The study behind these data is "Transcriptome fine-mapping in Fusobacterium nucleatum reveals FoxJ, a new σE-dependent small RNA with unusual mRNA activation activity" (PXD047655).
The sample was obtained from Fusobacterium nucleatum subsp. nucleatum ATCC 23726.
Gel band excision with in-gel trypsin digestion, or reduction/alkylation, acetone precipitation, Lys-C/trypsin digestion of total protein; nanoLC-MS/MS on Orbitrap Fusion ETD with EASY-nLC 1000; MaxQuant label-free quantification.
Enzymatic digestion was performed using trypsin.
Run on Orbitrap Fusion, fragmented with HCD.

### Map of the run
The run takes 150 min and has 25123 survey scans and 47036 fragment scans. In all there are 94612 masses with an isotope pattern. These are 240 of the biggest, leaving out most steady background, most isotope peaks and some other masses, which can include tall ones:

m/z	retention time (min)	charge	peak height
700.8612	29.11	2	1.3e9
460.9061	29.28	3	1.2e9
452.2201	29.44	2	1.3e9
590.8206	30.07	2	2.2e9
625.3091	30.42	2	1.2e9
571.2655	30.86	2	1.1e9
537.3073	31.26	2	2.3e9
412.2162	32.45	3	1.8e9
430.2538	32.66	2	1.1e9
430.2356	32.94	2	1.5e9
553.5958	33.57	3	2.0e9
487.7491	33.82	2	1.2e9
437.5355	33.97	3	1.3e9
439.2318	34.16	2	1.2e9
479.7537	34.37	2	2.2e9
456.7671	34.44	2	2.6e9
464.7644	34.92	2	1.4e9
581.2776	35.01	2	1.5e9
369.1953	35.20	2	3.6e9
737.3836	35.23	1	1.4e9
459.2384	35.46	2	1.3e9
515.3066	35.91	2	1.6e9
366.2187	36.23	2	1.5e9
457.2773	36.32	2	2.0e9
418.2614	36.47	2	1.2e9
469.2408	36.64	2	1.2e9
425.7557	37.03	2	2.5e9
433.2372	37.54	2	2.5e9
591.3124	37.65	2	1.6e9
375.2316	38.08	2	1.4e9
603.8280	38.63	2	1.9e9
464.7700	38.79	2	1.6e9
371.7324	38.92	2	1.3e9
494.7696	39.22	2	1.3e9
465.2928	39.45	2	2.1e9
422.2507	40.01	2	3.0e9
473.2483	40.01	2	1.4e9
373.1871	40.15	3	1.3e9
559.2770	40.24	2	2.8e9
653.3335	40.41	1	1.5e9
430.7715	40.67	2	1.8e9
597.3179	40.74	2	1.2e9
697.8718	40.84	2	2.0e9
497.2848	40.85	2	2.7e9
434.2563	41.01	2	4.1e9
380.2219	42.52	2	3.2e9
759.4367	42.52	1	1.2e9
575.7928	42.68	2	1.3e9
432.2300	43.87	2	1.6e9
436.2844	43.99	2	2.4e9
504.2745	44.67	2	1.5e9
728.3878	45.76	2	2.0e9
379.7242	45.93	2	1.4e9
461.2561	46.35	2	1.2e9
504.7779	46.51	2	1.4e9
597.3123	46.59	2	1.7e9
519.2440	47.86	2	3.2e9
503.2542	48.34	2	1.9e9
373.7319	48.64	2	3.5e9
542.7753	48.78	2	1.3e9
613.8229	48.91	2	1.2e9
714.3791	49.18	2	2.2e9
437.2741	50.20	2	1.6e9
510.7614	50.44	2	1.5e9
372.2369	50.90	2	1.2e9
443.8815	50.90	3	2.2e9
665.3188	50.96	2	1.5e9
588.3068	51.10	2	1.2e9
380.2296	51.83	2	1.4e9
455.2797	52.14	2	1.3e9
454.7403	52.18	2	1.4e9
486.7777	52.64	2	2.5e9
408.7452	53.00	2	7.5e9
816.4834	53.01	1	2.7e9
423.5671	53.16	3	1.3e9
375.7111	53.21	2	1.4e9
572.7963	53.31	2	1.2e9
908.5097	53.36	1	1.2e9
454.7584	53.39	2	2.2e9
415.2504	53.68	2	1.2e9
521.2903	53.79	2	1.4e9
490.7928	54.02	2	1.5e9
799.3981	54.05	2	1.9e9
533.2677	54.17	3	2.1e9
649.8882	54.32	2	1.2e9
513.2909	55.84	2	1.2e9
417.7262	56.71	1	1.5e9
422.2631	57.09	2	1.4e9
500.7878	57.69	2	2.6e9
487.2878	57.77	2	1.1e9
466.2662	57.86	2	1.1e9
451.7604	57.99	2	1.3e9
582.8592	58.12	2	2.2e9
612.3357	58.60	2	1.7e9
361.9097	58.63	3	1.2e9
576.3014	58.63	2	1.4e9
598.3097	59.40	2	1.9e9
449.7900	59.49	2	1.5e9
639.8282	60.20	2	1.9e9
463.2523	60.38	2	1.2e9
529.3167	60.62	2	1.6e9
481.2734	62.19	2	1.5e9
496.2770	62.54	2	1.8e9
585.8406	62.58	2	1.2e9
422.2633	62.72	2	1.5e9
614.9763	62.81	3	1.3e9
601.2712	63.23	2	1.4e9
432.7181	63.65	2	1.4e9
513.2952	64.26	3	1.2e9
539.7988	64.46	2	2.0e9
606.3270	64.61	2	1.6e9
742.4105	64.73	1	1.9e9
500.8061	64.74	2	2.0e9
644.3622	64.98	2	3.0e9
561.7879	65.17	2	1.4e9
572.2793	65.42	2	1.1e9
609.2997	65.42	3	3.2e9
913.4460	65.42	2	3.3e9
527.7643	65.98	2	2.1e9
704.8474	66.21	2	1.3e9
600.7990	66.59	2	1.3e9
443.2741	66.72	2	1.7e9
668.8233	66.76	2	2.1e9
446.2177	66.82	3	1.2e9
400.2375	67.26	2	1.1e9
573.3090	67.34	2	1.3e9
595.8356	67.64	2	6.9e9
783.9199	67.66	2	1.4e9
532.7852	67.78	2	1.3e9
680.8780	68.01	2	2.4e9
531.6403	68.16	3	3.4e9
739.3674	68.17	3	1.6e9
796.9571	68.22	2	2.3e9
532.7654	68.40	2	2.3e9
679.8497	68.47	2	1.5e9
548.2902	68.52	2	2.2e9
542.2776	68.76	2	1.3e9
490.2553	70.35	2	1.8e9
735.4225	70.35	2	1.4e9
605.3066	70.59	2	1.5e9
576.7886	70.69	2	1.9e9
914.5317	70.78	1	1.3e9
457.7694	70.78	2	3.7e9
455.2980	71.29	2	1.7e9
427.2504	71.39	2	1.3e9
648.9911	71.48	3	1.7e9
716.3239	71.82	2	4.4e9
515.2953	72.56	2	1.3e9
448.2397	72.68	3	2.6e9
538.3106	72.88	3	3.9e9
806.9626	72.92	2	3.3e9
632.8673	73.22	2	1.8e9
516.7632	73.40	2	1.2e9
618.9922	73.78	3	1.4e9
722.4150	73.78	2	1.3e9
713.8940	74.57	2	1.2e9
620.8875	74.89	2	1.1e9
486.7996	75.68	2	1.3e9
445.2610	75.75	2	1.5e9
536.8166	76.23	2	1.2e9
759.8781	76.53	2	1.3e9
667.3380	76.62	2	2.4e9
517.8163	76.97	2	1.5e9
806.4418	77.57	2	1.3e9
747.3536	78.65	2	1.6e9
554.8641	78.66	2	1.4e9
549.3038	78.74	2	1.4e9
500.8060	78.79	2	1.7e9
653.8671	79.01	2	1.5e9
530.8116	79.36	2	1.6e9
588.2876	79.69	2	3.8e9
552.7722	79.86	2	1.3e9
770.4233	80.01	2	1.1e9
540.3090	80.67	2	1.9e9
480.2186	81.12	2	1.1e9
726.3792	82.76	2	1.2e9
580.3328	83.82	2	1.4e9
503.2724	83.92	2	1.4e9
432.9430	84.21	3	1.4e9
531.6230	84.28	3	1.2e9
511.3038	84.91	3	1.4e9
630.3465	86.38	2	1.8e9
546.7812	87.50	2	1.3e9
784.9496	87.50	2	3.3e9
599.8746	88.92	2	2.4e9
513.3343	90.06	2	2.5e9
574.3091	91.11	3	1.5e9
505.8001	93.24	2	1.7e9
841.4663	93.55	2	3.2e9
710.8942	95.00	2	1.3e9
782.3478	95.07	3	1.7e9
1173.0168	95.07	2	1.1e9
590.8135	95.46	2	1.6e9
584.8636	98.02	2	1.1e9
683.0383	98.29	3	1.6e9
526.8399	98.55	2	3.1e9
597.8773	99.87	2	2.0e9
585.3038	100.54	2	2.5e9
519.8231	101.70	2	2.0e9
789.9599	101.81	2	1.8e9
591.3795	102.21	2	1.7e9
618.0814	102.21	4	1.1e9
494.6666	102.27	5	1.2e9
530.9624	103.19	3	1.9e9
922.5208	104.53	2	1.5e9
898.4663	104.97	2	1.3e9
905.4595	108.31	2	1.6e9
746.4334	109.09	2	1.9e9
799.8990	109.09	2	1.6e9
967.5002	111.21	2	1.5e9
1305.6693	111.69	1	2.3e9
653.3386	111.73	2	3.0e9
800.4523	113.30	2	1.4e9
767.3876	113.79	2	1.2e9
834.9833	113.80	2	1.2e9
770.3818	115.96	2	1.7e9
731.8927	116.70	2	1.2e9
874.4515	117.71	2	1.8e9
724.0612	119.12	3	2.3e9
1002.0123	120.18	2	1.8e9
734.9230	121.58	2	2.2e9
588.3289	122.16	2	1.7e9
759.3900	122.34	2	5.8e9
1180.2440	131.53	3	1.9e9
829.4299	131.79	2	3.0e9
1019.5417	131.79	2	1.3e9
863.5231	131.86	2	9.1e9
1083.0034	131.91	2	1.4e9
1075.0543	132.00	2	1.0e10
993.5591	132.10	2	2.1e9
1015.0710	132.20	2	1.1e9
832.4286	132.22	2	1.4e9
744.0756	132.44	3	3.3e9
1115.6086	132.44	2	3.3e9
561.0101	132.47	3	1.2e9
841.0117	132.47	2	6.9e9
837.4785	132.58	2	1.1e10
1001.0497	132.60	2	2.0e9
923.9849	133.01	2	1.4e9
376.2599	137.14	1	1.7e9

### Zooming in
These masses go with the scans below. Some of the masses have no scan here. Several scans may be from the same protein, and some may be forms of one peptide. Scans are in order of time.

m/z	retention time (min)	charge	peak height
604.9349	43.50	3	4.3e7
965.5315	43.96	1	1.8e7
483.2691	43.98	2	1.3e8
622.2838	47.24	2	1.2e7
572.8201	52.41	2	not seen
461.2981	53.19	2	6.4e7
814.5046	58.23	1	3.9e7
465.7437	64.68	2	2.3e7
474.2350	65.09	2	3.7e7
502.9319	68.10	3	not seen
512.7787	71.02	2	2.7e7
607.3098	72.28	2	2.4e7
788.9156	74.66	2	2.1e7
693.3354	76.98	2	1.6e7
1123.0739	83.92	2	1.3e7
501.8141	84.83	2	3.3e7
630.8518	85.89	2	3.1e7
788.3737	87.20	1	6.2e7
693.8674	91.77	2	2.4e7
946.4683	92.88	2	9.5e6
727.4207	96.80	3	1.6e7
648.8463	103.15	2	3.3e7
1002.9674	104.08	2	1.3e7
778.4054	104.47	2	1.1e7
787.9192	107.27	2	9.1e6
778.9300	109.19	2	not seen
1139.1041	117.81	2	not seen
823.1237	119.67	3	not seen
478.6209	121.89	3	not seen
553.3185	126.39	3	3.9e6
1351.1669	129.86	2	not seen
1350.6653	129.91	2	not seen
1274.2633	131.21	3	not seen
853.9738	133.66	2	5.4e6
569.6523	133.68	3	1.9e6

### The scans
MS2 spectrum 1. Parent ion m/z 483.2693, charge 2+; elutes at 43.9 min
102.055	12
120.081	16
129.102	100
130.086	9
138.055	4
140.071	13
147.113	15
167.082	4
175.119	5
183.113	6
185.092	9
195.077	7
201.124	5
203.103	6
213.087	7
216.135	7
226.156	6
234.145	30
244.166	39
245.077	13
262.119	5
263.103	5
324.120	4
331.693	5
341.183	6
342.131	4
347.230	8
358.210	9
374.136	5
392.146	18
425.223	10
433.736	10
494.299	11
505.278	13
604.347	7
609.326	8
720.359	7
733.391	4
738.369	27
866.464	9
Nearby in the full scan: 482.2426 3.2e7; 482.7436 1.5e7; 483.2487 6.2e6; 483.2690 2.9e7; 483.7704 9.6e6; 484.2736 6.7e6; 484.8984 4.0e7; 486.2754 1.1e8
Possible sequences:
* VKEDFLSK | 99%
Assignments: imm. E (102.06); imm. F (120.08); y1-H2O (129.10); y1-NH3 (130.09); y1 (147.11); y2-H2O (216.14); y2 (234.15); y3 (347.23); internal-EDF-H2O (374.14); internal-EDF (392.15); y7-NH3^2+ (425.22); y7^2+ (433.74); y4 (494.30); y5 (609.33); y6-H2O (720.36); y6 (738.37); y7 (866.46)
Probable co-eluting peptide: ETEVFNPK (2+, m/z 482.24): y2 (244.17); y3 (358.21); y4 (505.28); y5 (604.35); y6 (733.39)

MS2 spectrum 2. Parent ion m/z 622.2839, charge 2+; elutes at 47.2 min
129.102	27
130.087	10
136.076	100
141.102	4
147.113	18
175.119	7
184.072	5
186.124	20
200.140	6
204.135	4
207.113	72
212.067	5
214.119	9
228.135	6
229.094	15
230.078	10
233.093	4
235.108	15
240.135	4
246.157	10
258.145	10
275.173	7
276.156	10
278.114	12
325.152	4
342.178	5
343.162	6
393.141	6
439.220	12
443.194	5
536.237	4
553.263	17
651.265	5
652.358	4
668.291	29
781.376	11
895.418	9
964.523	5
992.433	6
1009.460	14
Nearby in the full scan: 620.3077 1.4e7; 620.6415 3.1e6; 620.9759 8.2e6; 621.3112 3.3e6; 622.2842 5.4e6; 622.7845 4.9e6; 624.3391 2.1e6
Possible sequences:
* AYNNIDNYEK | 99%
Assignments: y1-H2O (129.10); y1-NH3 (130.09); imm. Y (136.08); y1 (147.11); internal-NI-CO (200.14); a2 (207.11); internal-NI (228.14); internal-NN (229.09); internal-DN (230.08); b2 (235.11); y2-H2O (258.15); y2 (276.16); internal-YN (278.11); internal-NNI (342.18); internal-NID (343.16); internal-DNY (393.14); y3 (439.22); y4-NH3 (536.24); y4 (553.26); y5-NH3 (651.27); y5 (668.29); y6 (781.38); y7 (895.42); y8-NH3 (992.43); y8 (1009.46)

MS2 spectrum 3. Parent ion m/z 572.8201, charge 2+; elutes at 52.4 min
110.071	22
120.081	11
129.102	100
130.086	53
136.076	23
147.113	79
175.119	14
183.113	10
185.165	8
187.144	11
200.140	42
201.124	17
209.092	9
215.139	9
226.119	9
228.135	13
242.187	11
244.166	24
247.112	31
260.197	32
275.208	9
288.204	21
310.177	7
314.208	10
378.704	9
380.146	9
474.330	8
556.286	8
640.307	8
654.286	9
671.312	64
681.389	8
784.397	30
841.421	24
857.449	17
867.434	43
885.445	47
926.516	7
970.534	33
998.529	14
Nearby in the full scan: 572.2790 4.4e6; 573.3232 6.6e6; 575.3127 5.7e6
Possible sequences:
* NLGRDDLTLK | 99%
Assignments: y1-H2O (129.10); y1-NH3 (130.09); y1 (147.11); internal-LT-CO (187.14); a2 (200.14); internal-LT (215.14); b2 (228.14); y2-H2O (242.19); y2 (260.20); y4 (474.33); b5 (556.29); b6-NH3 (654.29); b6 (671.31); b7 (784.40); a8 (857.45); b8-H2O (867.43); b8 (885.45); a9 (970.53); b9 (998.53)

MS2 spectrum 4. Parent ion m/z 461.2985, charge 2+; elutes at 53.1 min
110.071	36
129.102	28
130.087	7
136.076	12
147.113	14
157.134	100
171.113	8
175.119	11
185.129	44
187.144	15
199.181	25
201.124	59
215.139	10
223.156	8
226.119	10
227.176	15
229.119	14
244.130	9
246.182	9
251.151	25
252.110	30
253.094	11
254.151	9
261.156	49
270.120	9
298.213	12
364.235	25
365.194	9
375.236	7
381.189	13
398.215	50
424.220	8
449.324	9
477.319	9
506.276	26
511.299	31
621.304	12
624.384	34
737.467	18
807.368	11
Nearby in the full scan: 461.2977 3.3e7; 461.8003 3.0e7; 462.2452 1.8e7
Possible sequences:
* ALILLHNK | 99%
Assignments: imm. H (110.07); y1-H2O (129.10); y1-NH3 (130.09); y1 (147.11); a2 (157.13); b2 (185.13); internal-LI-CO (199.18); internal-LH-CO (223.16); internal-LI (227.18); y2-NH3 (244.13); internal-LH (251.15); internal-HN (252.11); y2 (261.16); b3 (298.21); internal-LLH (364.24); internal-LHN (365.19); y3-NH3 (381.19); y3 (398.22); internal-ILLH (477.32); y4 (511.30); y5 (624.38); y6 (737.47)

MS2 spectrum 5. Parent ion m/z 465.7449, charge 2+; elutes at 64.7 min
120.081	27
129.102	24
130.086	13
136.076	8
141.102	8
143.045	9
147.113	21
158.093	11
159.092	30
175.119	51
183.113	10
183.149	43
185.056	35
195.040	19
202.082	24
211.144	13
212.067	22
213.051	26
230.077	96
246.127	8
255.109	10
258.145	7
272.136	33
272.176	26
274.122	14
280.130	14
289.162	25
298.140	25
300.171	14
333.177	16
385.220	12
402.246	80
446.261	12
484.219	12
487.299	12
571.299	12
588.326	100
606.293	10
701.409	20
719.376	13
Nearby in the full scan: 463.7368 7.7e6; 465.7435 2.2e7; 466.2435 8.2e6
Possible sequences:
* DNIWINR | 99%
Assignments: y1-NH3 (158.09); imm. W (159.09); y1 (175.12); a2 (202.08); b2-H2O (212.07); b2-NH3 (213.05); b2 (230.08); y2-NH3 (272.14); internal-IW-CO (272.18); y2 (289.16); internal-IW (300.17); y3-NH3 (385.22); y3 (402.25); y4-NH3 (571.30); y4 (588.33); y5 (701.41)

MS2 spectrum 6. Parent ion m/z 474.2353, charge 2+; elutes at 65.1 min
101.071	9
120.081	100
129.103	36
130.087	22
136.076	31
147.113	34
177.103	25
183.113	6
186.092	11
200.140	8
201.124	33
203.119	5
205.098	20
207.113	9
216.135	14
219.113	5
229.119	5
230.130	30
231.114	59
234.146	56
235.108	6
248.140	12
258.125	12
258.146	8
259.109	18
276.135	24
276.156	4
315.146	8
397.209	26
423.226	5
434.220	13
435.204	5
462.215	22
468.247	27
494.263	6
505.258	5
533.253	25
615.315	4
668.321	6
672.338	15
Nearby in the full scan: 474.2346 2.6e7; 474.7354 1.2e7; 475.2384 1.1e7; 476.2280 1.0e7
Possible sequences:
* QFGFAYSK | 99%
Assignments: a1 (101.07); imm. F (120.08); y1-H2O (129.10); y1-NH3 (130.09); imm. Y (136.08); y1 (147.11); internal-FG-CO (177.10); internal-FG (205.10); internal-AY-CO (207.11); y2-H2O (216.14); internal-FA (219.11); y2 (234.15); internal-AY (235.11); a2 (248.14); b2-H2O (258.13); b2-NH3 (259.11); b2 (276.14); b3-H2O (315.15); y3 (397.21); b4-H2O (462.22); y4 (468.25); b5-H2O (533.25); y5 (615.32); y6 (672.34)

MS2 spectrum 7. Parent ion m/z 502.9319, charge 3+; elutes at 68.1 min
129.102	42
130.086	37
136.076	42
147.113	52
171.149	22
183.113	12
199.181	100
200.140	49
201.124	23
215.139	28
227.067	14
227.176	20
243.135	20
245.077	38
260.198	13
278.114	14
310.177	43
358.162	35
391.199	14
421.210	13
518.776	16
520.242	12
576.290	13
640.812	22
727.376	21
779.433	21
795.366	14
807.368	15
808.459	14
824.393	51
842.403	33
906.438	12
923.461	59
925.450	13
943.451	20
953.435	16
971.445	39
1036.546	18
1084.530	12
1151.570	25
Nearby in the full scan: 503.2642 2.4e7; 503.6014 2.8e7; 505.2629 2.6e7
Possible sequences:
* LLEDIVNRDEYK | 99%
Assignments: y1-H2O (129.10); y1-NH3 (130.09); imm. Y (136.08); y1 (147.11); a2 (199.18); internal-LE-CO (215.14); internal-ED-H2O (227.07); b2 (227.18); internal-LE (243.14); internal-ED (245.08); y2 (310.18); internal-LED (358.16); y3-H2O (421.21); y8^2+ (518.78); y9^2+ (576.29); y10^2+ (640.81); b7-H2O (779.43); y6-NH3 (807.37); y6 (824.39); y7-NH3 (906.44); y7 (923.46); y8 (1036.55); y9 (1151.57)

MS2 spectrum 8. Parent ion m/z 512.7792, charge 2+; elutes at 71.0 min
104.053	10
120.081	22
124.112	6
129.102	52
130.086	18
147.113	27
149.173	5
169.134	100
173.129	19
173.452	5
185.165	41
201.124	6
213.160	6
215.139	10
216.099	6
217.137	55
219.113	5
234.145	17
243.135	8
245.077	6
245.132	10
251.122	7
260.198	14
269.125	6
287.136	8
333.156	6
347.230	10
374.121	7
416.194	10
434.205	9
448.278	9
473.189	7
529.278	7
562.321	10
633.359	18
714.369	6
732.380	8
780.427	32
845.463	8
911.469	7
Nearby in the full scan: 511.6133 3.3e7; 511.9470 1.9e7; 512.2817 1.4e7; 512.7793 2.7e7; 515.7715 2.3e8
Possible sequences:
* LMFANTLSK | 99%
Assignments: imm. M (104.05); imm. F (120.08); y1-H2O (129.10); y1-NH3 (130.09); y1 (147.11); a2 (217.14); y2 (234.15); b2 (245.13); internal-ANT-H2O (269.13); internal-ANT (287.14); internal-FAN (333.16); y3 (347.23); internal-FANT (434.21); y4 (448.28); y5 (562.32); y6 (633.36); y7 (780.43); y8 (911.47)

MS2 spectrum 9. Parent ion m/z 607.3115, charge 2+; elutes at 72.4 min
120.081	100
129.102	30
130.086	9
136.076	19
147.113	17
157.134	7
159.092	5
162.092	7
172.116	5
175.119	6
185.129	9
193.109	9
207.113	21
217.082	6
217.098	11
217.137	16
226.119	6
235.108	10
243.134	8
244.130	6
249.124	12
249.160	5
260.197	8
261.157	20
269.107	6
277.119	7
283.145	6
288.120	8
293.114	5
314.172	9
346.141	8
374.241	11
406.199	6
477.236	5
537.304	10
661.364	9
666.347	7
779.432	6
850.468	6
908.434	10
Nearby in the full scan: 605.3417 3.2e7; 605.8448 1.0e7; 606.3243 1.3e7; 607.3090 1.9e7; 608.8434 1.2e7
Possible sequences:
* FSEALEYINK | 99%
Assignments: imm. F (120.08); y1-H2O (129.10); y1-NH3 (130.09); imm. Y (136.08); y1 (147.11); internal-AL-CO (157.13); internal-AL (185.13); a2 (207.11); internal-SE (217.08); b2-H2O (217.10); b2 (235.11); internal-LE (243.13); y2-NH3 (244.13); y2 (261.16); internal-SEA (288.12); internal-EY (293.11); internal-EAL (314.17); b3-H2O (346.14); y3 (374.24); internal-LEY (406.20); internal-ALEY (477.24); y4 (537.30); y5 (666.35); y6 (779.43); y7 (850.47)

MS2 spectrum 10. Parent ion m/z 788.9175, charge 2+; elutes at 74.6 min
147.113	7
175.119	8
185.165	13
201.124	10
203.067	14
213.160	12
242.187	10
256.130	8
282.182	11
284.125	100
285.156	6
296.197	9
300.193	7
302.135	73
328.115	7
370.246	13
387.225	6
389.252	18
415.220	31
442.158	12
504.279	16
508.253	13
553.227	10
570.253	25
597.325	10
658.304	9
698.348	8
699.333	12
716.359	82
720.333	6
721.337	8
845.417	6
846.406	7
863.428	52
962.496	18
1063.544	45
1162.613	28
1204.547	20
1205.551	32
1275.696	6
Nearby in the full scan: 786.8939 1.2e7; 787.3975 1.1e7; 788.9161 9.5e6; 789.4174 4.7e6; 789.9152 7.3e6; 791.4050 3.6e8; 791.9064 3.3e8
Possible sequences:
* DSVIVTVFPDDNKK | 99%
Assignments: y1 (147.11); internal-VI-CO (185.17); internal-VT (201.12); b2 (203.07); internal-VI (213.16); internal-SVI-H2O (282.18); b3-H2O (284.13); internal-SVI (300.19); b3 (302.14); internal-PDD (328.12); a4 (387.23); y3 (389.25); b4 (415.22); internal-PDDN (442.16); y4 (504.28); internal-PDDNK (570.25); b6-H2O (597.33); y6-H2O (698.35); y6-NH3 (699.33); y6 (716.36); y7-H2O (845.42); y7-NH3 (846.41); y7 (863.43); y8 (962.50); y9 (1063.54); y10 (1162.61); y11 (1275.70)

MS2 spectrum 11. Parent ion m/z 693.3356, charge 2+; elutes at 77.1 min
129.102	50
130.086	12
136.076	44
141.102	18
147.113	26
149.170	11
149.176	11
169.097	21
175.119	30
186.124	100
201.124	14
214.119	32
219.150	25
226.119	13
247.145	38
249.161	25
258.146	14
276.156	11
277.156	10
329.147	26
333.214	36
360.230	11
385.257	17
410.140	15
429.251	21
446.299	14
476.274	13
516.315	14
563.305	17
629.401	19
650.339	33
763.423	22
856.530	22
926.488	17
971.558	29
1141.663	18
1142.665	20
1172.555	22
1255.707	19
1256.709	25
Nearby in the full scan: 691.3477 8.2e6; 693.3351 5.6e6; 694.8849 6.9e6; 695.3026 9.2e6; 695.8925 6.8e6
Possible sequences:
* NVDMYLSSSLEK | 99%
Assignments: y1-H2O (129.10); y1-NH3 (130.09); imm. Y (136.08); y1 (147.11); a2 (186.12); internal-LS (201.12); b2 (214.12); internal-YL-CO (249.16); y2-H2O (258.15); y2 (276.16); internal-YL (277.16); b3 (329.15); internal-DMY (410.14); y4 (476.27); y5 (563.31); y6 (650.34); y7 (763.42); y8 (926.49); y10 (1172.56)

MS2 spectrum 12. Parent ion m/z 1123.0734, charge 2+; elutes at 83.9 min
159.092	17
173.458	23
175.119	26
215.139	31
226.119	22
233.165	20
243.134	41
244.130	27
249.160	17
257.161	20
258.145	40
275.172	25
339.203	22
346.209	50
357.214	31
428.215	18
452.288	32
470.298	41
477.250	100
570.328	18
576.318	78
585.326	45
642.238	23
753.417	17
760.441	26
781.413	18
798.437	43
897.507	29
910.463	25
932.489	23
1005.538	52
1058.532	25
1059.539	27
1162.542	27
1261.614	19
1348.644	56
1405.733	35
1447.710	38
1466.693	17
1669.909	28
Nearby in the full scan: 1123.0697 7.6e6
Possible sequences:
* LDKLDNVVSVDDGDAIVMAQK | 99%
Assignments: internal-DK (244.13); y2-H2O (257.16); y2-NH3 (258.15); y2 (275.17); b3-H2O (339.20); y3 (346.21); b3 (357.21); internal-DNVV (428.22); b4-H2O (452.29); b4 (470.30); y4 (477.25); y5 (576.32); b5 (585.33); y7 (760.44); b7-NH3 (781.41); b7 (798.44); b8 (897.51); y9 (932.49); y11 (1162.54); y12 (1261.61); y13 (1348.64); y14 (1447.71)

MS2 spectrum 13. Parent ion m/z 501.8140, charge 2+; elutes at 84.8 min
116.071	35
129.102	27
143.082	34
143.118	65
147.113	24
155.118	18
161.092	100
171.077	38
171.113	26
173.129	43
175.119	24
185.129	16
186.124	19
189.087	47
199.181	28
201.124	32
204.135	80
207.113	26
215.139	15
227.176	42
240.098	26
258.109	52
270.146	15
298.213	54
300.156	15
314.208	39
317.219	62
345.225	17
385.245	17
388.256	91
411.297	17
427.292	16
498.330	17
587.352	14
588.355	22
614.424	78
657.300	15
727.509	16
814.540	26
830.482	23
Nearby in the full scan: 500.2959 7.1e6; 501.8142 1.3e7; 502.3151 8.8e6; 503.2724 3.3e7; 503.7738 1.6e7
Possible sequences:
* TSSILIALGK | 99%
Assignments: y1-H2O (129.10); internal-LG-CO (143.12); y1 (147.11); a2 (161.09); b2-H2O (171.08); internal-LG (171.11); internal-SI-CO (173.13); internal-IA (185.13); y2-H2O (186.12); b2 (189.09); internal-IL-CO (199.18); internal-SI (201.12); y2 (204.14); internal-IL (227.18); b3-H2O (258.11); internal-LIA (298.21); internal-SIL (314.21); y3 (317.22); y4 (388.26); internal-ILIA (411.30); internal-SILI (427.29); y6 (614.42); y7 (727.51); y8 (814.54)

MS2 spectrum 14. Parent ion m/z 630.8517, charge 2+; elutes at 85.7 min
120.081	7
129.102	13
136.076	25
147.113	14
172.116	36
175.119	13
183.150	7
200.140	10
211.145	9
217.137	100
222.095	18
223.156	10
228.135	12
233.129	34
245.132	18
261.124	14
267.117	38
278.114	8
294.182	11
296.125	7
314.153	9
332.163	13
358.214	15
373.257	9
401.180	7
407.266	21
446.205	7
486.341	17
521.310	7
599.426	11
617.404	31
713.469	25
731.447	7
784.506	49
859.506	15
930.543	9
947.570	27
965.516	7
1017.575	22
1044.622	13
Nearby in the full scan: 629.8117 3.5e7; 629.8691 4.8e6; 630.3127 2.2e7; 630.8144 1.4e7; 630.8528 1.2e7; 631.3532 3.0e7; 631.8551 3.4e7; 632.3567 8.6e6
Possible sequences:
* ESPYANILVVR | 99%
Assignments: imm. Y (136.08); y1 (175.12); b3-H2O (296.13); internal-PYA (332.16); y3 (373.26); internal-PYAN (446.21); y4 (486.34); y5 (599.43); y6 (713.47); y7 (784.51); y8-NH3 (930.54); y8 (947.57); y9 (1044.62)

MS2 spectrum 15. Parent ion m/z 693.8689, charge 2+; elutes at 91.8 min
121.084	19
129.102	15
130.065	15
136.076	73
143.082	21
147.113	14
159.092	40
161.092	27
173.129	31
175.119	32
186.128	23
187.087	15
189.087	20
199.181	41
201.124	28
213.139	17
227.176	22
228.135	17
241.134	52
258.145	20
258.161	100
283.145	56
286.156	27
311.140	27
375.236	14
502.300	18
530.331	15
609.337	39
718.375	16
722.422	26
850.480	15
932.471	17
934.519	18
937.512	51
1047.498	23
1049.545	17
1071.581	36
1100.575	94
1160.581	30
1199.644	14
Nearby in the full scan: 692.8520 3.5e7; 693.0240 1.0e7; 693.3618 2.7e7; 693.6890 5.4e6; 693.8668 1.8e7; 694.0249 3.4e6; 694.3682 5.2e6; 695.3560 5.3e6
Possible sequences:
* WVYSQLGYTLR at M+1 | 99%
Assignments: imm. Y (136.08); imm. W (159.09); y1 (175.12); a2 (258.16); b2 (286.16); y5 (609.34); y6 (722.42); y7 (850.48); y8 (937.51); y9 (1100.58); y10 (1199.64)

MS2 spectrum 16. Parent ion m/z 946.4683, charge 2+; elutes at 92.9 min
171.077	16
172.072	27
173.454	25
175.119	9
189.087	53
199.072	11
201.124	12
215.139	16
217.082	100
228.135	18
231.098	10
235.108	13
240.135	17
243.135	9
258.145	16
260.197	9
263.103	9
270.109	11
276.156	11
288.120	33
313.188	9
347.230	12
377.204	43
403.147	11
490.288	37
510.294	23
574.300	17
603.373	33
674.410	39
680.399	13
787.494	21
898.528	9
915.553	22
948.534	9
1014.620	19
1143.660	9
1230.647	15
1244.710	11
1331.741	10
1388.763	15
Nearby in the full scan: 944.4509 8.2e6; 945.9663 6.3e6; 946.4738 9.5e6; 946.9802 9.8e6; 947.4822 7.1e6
Possible sequences: no reliable match

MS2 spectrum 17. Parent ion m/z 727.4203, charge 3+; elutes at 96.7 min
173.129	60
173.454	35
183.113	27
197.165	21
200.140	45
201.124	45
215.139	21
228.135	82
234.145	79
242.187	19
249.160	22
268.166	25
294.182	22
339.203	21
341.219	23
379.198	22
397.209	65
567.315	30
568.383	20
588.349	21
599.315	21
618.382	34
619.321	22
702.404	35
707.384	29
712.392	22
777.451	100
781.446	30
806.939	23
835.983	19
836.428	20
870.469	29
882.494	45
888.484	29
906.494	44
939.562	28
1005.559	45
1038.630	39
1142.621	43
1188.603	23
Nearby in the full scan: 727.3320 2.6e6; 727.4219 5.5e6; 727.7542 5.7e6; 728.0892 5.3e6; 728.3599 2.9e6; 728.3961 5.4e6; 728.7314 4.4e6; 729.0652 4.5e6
Possible sequences:
* KLNLVSLGNVHVEPLGLYSK | 99%
Assignments: internal-SL-CO (173.13); internal-SL-H2O (183.11); internal-LN-CO (200.14); internal-SL (201.12); internal-LN (228.14); y2 (234.15); b2 (242.19); internal-PLG (268.17); b3-NH3 (339.20); internal-LNL (341.22); y3-H2O (379.20); y3 (397.21); y5 (567.32); b5 (568.38); b11^2+ (588.35); b13^2+ (702.40); y7 (777.45); y15^2+ (806.94); b16^2+ (835.98); y8-H2O (888.48); y8 (906.49); b9 (939.56); y9 (1005.56); b10 (1038.63); y10 (1142.62)

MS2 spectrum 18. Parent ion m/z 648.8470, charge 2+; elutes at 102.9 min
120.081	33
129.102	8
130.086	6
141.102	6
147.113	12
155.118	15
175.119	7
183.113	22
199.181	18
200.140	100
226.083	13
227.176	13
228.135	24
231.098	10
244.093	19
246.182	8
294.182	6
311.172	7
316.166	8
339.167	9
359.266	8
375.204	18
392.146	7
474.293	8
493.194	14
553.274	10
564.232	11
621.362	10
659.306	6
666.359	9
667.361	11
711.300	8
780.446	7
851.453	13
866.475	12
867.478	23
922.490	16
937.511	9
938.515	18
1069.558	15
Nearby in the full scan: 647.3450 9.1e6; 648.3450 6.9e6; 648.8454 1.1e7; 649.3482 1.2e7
Possible sequences:
* NLFATEFDIVK | 99%
Assignments: imm. F (120.08); y1-H2O (129.10); y1-NH3 (130.09); y1 (147.11); a2 (200.14); b2 (228.14); internal-TE (231.10); y2 (246.18); y3 (359.27); b3 (375.20); internal-EFD (392.15); y4 (474.29); internal-TEFD (493.19); y5 (621.36); b6-NH3 (659.31); y7 (851.45); y8 (922.49); y9 (1069.56)
Probable co-eluting peptide: ENLASLLSQYR (2+, m/z 647.35): y1 (175.12); b2 (244.09); y4 (553.27); y5 (666.36); y7 (866.48); y8 (937.51)

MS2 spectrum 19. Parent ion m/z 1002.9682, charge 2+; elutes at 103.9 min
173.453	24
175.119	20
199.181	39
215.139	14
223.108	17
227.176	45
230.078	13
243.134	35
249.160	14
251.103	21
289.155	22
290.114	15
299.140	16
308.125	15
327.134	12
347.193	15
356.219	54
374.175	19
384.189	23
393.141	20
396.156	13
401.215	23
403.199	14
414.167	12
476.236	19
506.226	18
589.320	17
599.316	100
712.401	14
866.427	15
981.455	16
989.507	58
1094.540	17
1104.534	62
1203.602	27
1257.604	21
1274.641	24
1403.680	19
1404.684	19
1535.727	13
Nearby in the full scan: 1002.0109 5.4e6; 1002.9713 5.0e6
Possible sequences:
* IGYSYYYLDNYLEAEK at M+1 | 70%
* IGYSYYYLDNYLEEAK at M+1 | 20%
The fragments do not clearly separate these candidates.
Assignments under the best match: y3 (347.19); b4-H2O (403.20); y4 (476.24); y5 (589.32); y7 (866.43); y8 (981.46); y9 (1094.54); y10 (1257.60)

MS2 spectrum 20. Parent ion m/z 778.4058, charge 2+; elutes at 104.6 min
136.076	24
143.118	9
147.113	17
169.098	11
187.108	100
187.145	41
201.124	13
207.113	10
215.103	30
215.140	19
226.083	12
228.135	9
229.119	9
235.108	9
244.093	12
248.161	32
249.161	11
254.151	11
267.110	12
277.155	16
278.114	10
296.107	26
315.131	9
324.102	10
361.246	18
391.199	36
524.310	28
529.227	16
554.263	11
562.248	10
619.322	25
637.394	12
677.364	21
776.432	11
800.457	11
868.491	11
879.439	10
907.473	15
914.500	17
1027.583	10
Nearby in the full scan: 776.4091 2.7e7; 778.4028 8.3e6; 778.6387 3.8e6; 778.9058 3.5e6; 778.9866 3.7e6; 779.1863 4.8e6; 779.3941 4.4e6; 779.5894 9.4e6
Possible sequences:
* DVENALNYLYITK | 99%
Assignments: imm. Y (136.08); y1 (147.11); a2 (187.11); internal-IT-CO (187.15); internal-VE-CO (201.12); b2 (215.10); internal-IT (215.14); internal-EN-H2O (226.08); internal-LN (228.14); internal-VE (229.12); internal-EN (244.09); y2 (248.16); internal-YL-CO (249.16); internal-YL (277.16); internal-NY (278.11); internal-ENA (315.13); y3 (361.25); internal-LNY (391.20); y4 (524.31); b5 (529.23); internal-NYLY (554.26); y5 (637.39); y6 (800.46); y7 (914.50); y8 (1027.58)
Probable co-eluting peptide: EHPAIAPYLEGGTSIEYSGHLVPEEGLHMVPELYR (5+, m/z 778.99): b2 (267.11); b6 (619.32); y5 (677.36); y6 (776.43); b8 (879.44); y7 (907.47)

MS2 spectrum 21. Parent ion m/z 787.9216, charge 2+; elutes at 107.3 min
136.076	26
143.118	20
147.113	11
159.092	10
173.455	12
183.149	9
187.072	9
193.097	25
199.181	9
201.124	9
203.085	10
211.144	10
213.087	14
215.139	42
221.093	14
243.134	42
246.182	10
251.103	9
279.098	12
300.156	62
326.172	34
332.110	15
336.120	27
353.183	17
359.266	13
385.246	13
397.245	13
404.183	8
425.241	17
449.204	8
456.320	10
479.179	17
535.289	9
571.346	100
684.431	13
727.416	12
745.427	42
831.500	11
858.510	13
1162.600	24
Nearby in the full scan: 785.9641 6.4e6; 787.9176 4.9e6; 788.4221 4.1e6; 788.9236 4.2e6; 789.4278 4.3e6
Possible sequences:
* IEGISDEFIPDLVK | 99%
Assignments: y1 (147.11); internal-IP-CO (183.15); internal-EG (187.07); internal-IS (201.12); internal-IP (211.14); internal-PD (213.09); a2 (215.14); b2 (243.13); y2 (246.18); b3 (300.16); internal-IPD (326.17); internal-SDE (332.11); y3 (359.27); internal-PDLV (425.24); internal-SDEF (479.18); y5 (571.35); y6 (684.43); y7 (831.50); y10 (1162.60)

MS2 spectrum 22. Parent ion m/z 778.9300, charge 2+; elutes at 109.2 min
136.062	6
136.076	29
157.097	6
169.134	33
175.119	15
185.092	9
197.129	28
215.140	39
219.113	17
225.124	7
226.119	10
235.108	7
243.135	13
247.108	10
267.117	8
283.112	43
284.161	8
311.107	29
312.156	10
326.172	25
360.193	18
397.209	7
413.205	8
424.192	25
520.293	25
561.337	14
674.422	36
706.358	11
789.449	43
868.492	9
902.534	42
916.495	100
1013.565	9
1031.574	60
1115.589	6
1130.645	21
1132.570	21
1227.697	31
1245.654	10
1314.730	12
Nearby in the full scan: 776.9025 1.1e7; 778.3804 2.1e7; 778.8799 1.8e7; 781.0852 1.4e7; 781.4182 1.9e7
Possible sequences:
* ELSPVEIDLSLVSR | 99%
Assignments: internal-SP-CO (157.10); internal-PV-CO (169.13); y1 (175.12); internal-SP (185.09); internal-PV (197.13); a2 (215.14); b2-H2O (225.12); b2 (243.14); internal-SPV (284.16); b3-H2O (312.16); internal-PVE (326.17); internal-SPVE (413.21); y5 (561.34); y6 (674.42); y7 (789.45); y8 (902.53); y9-H2O (1013.57); y9 (1031.57); y10 (1130.65); y11 (1227.70); y12 (1314.73)
Probable co-eluting peptide: M[+15.9949]YLTDPIADMLTR (2+, m/z 778.38): b2 (311.11); b3 (424.19); y4 (520.29); y6 (706.36); y8 (916.50); y10 (1132.57); y11 (1245.65)

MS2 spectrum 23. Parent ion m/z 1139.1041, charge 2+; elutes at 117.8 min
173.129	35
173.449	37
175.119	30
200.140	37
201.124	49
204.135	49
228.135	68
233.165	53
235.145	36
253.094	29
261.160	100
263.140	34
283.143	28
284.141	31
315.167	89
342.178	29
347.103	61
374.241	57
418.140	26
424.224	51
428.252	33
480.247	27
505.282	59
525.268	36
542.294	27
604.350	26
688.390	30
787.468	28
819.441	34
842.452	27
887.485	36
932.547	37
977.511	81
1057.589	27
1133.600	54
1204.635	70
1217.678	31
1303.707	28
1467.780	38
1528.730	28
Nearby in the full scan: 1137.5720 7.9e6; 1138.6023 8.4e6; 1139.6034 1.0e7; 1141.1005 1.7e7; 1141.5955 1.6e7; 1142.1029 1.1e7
Possible sequences:
* SLNLNIDGFVAGVGTGGTVMGIGK | 99%
Assignments: a2 (173.13); internal-LN-CO (200.14); b2 (201.12); y2 (204.14); internal-LN (228.14); b3 (315.17); internal-NLN (342.18); y4 (374.24); b4 (428.25); y5 (505.28); b5-NH3 (525.27); b5 (542.29); y6 (604.35); y9 (819.44); y11 (977.51); y13 (1133.60); y14 (1204.64); y15 (1303.71)

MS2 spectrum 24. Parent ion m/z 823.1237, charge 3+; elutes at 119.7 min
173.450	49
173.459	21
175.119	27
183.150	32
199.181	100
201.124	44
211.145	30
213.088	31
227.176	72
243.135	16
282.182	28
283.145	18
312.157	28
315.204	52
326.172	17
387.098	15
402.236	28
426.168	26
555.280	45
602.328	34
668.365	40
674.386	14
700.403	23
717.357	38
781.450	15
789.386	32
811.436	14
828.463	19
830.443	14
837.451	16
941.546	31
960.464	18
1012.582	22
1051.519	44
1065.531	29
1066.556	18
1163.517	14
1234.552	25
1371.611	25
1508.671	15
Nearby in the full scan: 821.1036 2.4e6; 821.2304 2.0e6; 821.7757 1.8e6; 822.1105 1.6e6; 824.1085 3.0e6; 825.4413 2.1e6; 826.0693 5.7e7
Possible sequences:
* ILPDVTAAIINGNYALQANLSPAK | 90%
Assignments: a2 (199.18); y2-NH3 (201.12); b2 (227.18); internal-PDV (312.16); y3 (315.20); internal-LPD (326.17); y4 (402.24); internal-PDVTAA (555.28); y7 (700.40); b8 (781.45); y8-NH3 (811.44); y8 (828.46); y9 (941.55); y10 (1012.58)

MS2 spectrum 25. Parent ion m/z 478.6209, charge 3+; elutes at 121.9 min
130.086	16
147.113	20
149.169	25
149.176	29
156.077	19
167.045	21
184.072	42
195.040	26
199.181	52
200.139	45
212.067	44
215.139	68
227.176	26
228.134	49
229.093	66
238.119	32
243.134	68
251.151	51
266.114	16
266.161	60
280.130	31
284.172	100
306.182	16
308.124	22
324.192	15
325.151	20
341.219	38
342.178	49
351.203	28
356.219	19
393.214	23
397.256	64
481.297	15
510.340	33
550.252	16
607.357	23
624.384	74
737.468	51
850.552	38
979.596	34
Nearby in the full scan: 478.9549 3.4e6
Possible sequences:
* NNLIELLNILHK | 99%
Assignments: y1-NH3 (130.09); y1 (147.11); internal-LI-CO (199.18); internal-NL-CO (200.14); b2-NH3 (212.07); internal-IE-CO (215.14); internal-LI (227.18); internal-NL (228.13); b2 (229.09); internal-IE (243.13); internal-LH (251.15); y2-H2O (266.16); y2 (284.17); b3-NH3 (325.15); internal-NLI (341.22); b3 (342.18); internal-LIE (356.22); y3 (397.26); y8-H2O^2+ (481.30); y4 (510.34); y5-NH3 (607.36); y5 (624.38); y6 (737.47); y7 (850.55); y8 (979.60)

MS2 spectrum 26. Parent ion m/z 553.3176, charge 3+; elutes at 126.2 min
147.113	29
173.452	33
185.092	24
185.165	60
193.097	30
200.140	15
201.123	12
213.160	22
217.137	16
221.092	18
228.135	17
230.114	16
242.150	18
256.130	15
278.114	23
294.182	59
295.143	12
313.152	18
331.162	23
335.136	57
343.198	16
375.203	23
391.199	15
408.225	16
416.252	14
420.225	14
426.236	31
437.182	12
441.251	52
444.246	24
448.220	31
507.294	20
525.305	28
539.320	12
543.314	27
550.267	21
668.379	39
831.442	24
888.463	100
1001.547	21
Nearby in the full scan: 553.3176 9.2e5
Possible sequences: none found
Some peaks fit a peptide that may have been co-isolated: IVTTAGLLGYNLFFK (3+, m/z 552.98): y1 (147.11); b2 (213.16); y2 (294.18); y3 (441.25); b6 (543.31); y5 (668.38); y6 (831.44); y7 (888.46); y8 (1001.55)

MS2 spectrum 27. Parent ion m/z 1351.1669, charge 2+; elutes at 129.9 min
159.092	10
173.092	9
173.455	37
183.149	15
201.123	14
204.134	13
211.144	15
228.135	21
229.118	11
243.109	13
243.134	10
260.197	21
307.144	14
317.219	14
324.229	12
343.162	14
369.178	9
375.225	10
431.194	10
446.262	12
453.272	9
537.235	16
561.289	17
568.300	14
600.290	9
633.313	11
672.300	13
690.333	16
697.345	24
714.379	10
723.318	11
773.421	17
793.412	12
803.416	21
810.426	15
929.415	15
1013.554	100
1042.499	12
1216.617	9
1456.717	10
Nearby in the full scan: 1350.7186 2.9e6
Possible sequences:
* DLGRDDAWINSQIGWNLLEEDLK at M+1 | 85%
Assignments: imm. W (159.09); a2 (201.12); b2 (229.12); y2 (260.20); y3 (375.23); y5 (633.31); b6 (672.30); b8 (929.42); b9 (1042.50); y10 (1216.62)

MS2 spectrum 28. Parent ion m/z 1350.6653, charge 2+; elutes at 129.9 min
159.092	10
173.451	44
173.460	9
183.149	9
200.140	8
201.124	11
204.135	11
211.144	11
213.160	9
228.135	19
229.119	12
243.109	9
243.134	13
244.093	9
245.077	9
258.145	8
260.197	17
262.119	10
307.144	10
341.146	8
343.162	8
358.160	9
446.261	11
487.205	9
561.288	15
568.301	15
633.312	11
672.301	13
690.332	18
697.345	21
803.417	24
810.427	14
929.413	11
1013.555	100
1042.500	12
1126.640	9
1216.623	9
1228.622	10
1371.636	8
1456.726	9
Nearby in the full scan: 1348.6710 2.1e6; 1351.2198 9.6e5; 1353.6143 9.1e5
Possible sequences:
* DLGRDDAWINSQIGWNLLEEDLK | 90%
Assignments: imm. W (159.09); a2 (201.12); b2 (229.12); a3 (258.15); y2 (260.20); internal-EDL (358.16); internal-LEED (487.21); y5 (633.31); b6 (672.30); b8 (929.41); b9 (1042.50); y10 (1216.62); b12 (1371.64)

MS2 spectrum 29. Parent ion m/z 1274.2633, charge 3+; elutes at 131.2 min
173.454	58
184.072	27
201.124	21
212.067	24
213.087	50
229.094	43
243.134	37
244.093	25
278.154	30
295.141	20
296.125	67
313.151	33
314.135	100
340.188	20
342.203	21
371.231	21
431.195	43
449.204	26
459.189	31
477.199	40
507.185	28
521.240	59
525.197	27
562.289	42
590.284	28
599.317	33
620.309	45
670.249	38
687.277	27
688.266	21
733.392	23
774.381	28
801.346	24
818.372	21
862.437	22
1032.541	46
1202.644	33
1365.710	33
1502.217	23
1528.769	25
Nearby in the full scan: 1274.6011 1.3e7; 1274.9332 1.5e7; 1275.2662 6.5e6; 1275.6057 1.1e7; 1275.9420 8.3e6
Possible sequences:
* NNPDTYLPSQFSNLYNSEAHYYGIGLEIVNEMK | 90%
Assignments: b2-NH3 (212.07); b2 (229.09); y2 (278.15); internal-PSQ-H2O (295.14); internal-PDT-H2O (296.13); internal-PSQ (313.15); internal-PDT (314.14); internal-EIV (342.20); internal-PDTY (477.20); y4 (521.24); b5-NH3 (525.20); internal-PDTYL (590.28); y5 (620.31); b6-H2O (687.28); b6-NH3 (688.27); y6 (733.39); b7-NH3 (801.35); b7 (818.37); y7 (862.44); y9 (1032.54); y11 (1202.64); y12 (1365.71); y26^2+ (1502.22); y13 (1528.77)

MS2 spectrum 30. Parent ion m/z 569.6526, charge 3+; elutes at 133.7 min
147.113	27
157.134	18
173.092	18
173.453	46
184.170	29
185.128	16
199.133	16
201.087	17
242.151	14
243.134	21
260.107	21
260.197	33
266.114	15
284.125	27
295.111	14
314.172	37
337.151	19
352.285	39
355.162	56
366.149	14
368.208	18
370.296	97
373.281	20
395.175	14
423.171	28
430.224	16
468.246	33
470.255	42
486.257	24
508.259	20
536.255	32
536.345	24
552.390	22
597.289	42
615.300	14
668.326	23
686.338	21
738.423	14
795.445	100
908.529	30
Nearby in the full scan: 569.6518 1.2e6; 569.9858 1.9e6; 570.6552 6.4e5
Possible sequences:
* EATALEAIIGAMYLLK | 99%
Assignments: y1 (147.11); internal-AL-CO (157.13); a2 (173.09); internal-AL (185.13); b2 (201.09); internal-IGA (242.15); internal-LE (243.13); internal-GAM (260.11); y2 (260.20); b3-H2O (284.13); internal-MY (295.11); internal-ALE (314.17); b4-H2O (355.16); internal-AMY (366.15); y3 (373.28); internal-GAMY (423.17); b5-H2O (468.25); b5 (486.26); y4 (536.35); b6-H2O (597.29); b6 (615.30); b7-H2O (668.33); b7 (686.34); y6 (738.42); y7 (795.45); y8 (908.53)

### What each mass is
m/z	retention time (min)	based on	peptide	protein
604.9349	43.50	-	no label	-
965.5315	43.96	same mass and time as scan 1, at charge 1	VKEDFLSK	srpG2
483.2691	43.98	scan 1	VKEDFLSK	srpG2
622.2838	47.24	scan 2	AYNNIDNYEK	Tetratricopeptide repeat protein (D5RDR5)
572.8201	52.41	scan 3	NLGRDDLTLK	Tetratricopeptide repeat protein (D5RDR5)
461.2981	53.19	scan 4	ALILLHNK	metQ
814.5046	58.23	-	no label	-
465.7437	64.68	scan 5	DNIWINR	Tetratricopeptide repeat protein (D5RDR5)
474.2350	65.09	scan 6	QFGFAYSK	Tetratricopeptide repeat protein (D5RDR5)
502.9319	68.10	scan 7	LLEDIVNRDEYK	Tetratricopeptide repeat protein (D5RDR5)
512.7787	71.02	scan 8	LMFANTLSK	Tetratricopeptide repeat protein (D5RDR5)
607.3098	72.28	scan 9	FSEALEYINK	Tetratricopeptide repeat protein (D5RDR5)
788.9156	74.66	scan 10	DSVIVTVFPDDNKK	srpG2
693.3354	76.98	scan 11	NVDMYLSSSLEK	Tetratricopeptide repeat protein (D5RDR5)
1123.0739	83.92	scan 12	LDKLDNVVSVDDGDAIVMAQK	srpG2
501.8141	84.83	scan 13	TSSILIALGK	Tetratricopeptide repeat protein (D5RDR5)
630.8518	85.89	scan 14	ESPYANILVVR	metQ
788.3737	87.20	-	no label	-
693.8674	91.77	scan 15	WVYSQLGYTLR at M+1	Tetratricopeptide repeat protein (D5RDR5)
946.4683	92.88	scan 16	no label	-
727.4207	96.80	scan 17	KLNLVSLGNVHVEPLGLYSK	metQ
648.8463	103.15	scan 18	NLFATEFDIVK	metQ
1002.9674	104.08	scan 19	IGYSYYYLDNYLEAEK at M+1 (uncertain)	Tetratricopeptide repeat protein (D5RDR5), if the peptide is right
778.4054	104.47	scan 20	DVENALNYLYITK	Tetratricopeptide repeat protein (D5RDR5)
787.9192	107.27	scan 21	IEGISDEFIPDLVK	srpG2
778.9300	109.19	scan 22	ELSPVEIDLSLVSR	Tetratricopeptide repeat protein (D5RDR5)
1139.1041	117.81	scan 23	SLNLNIDGFVAGVGTGGTVMGIGK	srpG2
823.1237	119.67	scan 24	ILPDVTAAIINGNYALQANLSPAK	metQ
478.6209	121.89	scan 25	NNLIELLNILHK	Tetratricopeptide repeat protein (D5RDR5)
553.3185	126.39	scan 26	no label	-
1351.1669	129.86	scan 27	DLGRDDAWINSQIGWNLLEEDLK at M+1	Tetratricopeptide repeat protein (D5RDR5)
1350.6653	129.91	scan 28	DLGRDDAWINSQIGWNLLEEDLK	Tetratricopeptide repeat protein (D5RDR5)
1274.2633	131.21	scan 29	NNPDTYLPSQFSNLYNSEAHYYGIGLEIVNEMK	srpG2
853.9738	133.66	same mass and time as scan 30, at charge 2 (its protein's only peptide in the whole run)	EATALEAIIGAMYLLK	mrnCL (rests on one peptide)
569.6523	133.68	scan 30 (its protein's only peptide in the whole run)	EATALEAIIGAMYLLK	mrnCL (rests on one peptide)

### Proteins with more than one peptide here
- Scans 1, 10, 12, 21, 23 and 29: 6 peptides of Pyridoxal-phosphate dependent protein (srpG2, D5RAF5). These scans cover residues 138-194, 227-261, 290-303 and 315-322 of its 336 residues.
- Scans 2, 3, 5, 6, 7, 8, 9, 11, 13, 15, 20, 22, 25, 27 and 28: 14 peptides of Tetratricopeptide repeat protein (HMPREF0397_1350, D5RDR5). These scans cover residues 3-14, 44-53, 190-200, 239-248, 251-274, 281-292, 357-375, 487-522, 537-551 and 632-643 of its 665 residues. Scan 19 may belong here too.
- Scans 4, 14, 17, 18 and 24: 5 peptides of NLPA lipoprotein (metQ, D5RAR6). These scans cover residues 91-110, 136-143, 153-163, 181-204 and 213-223 of its 261 residues.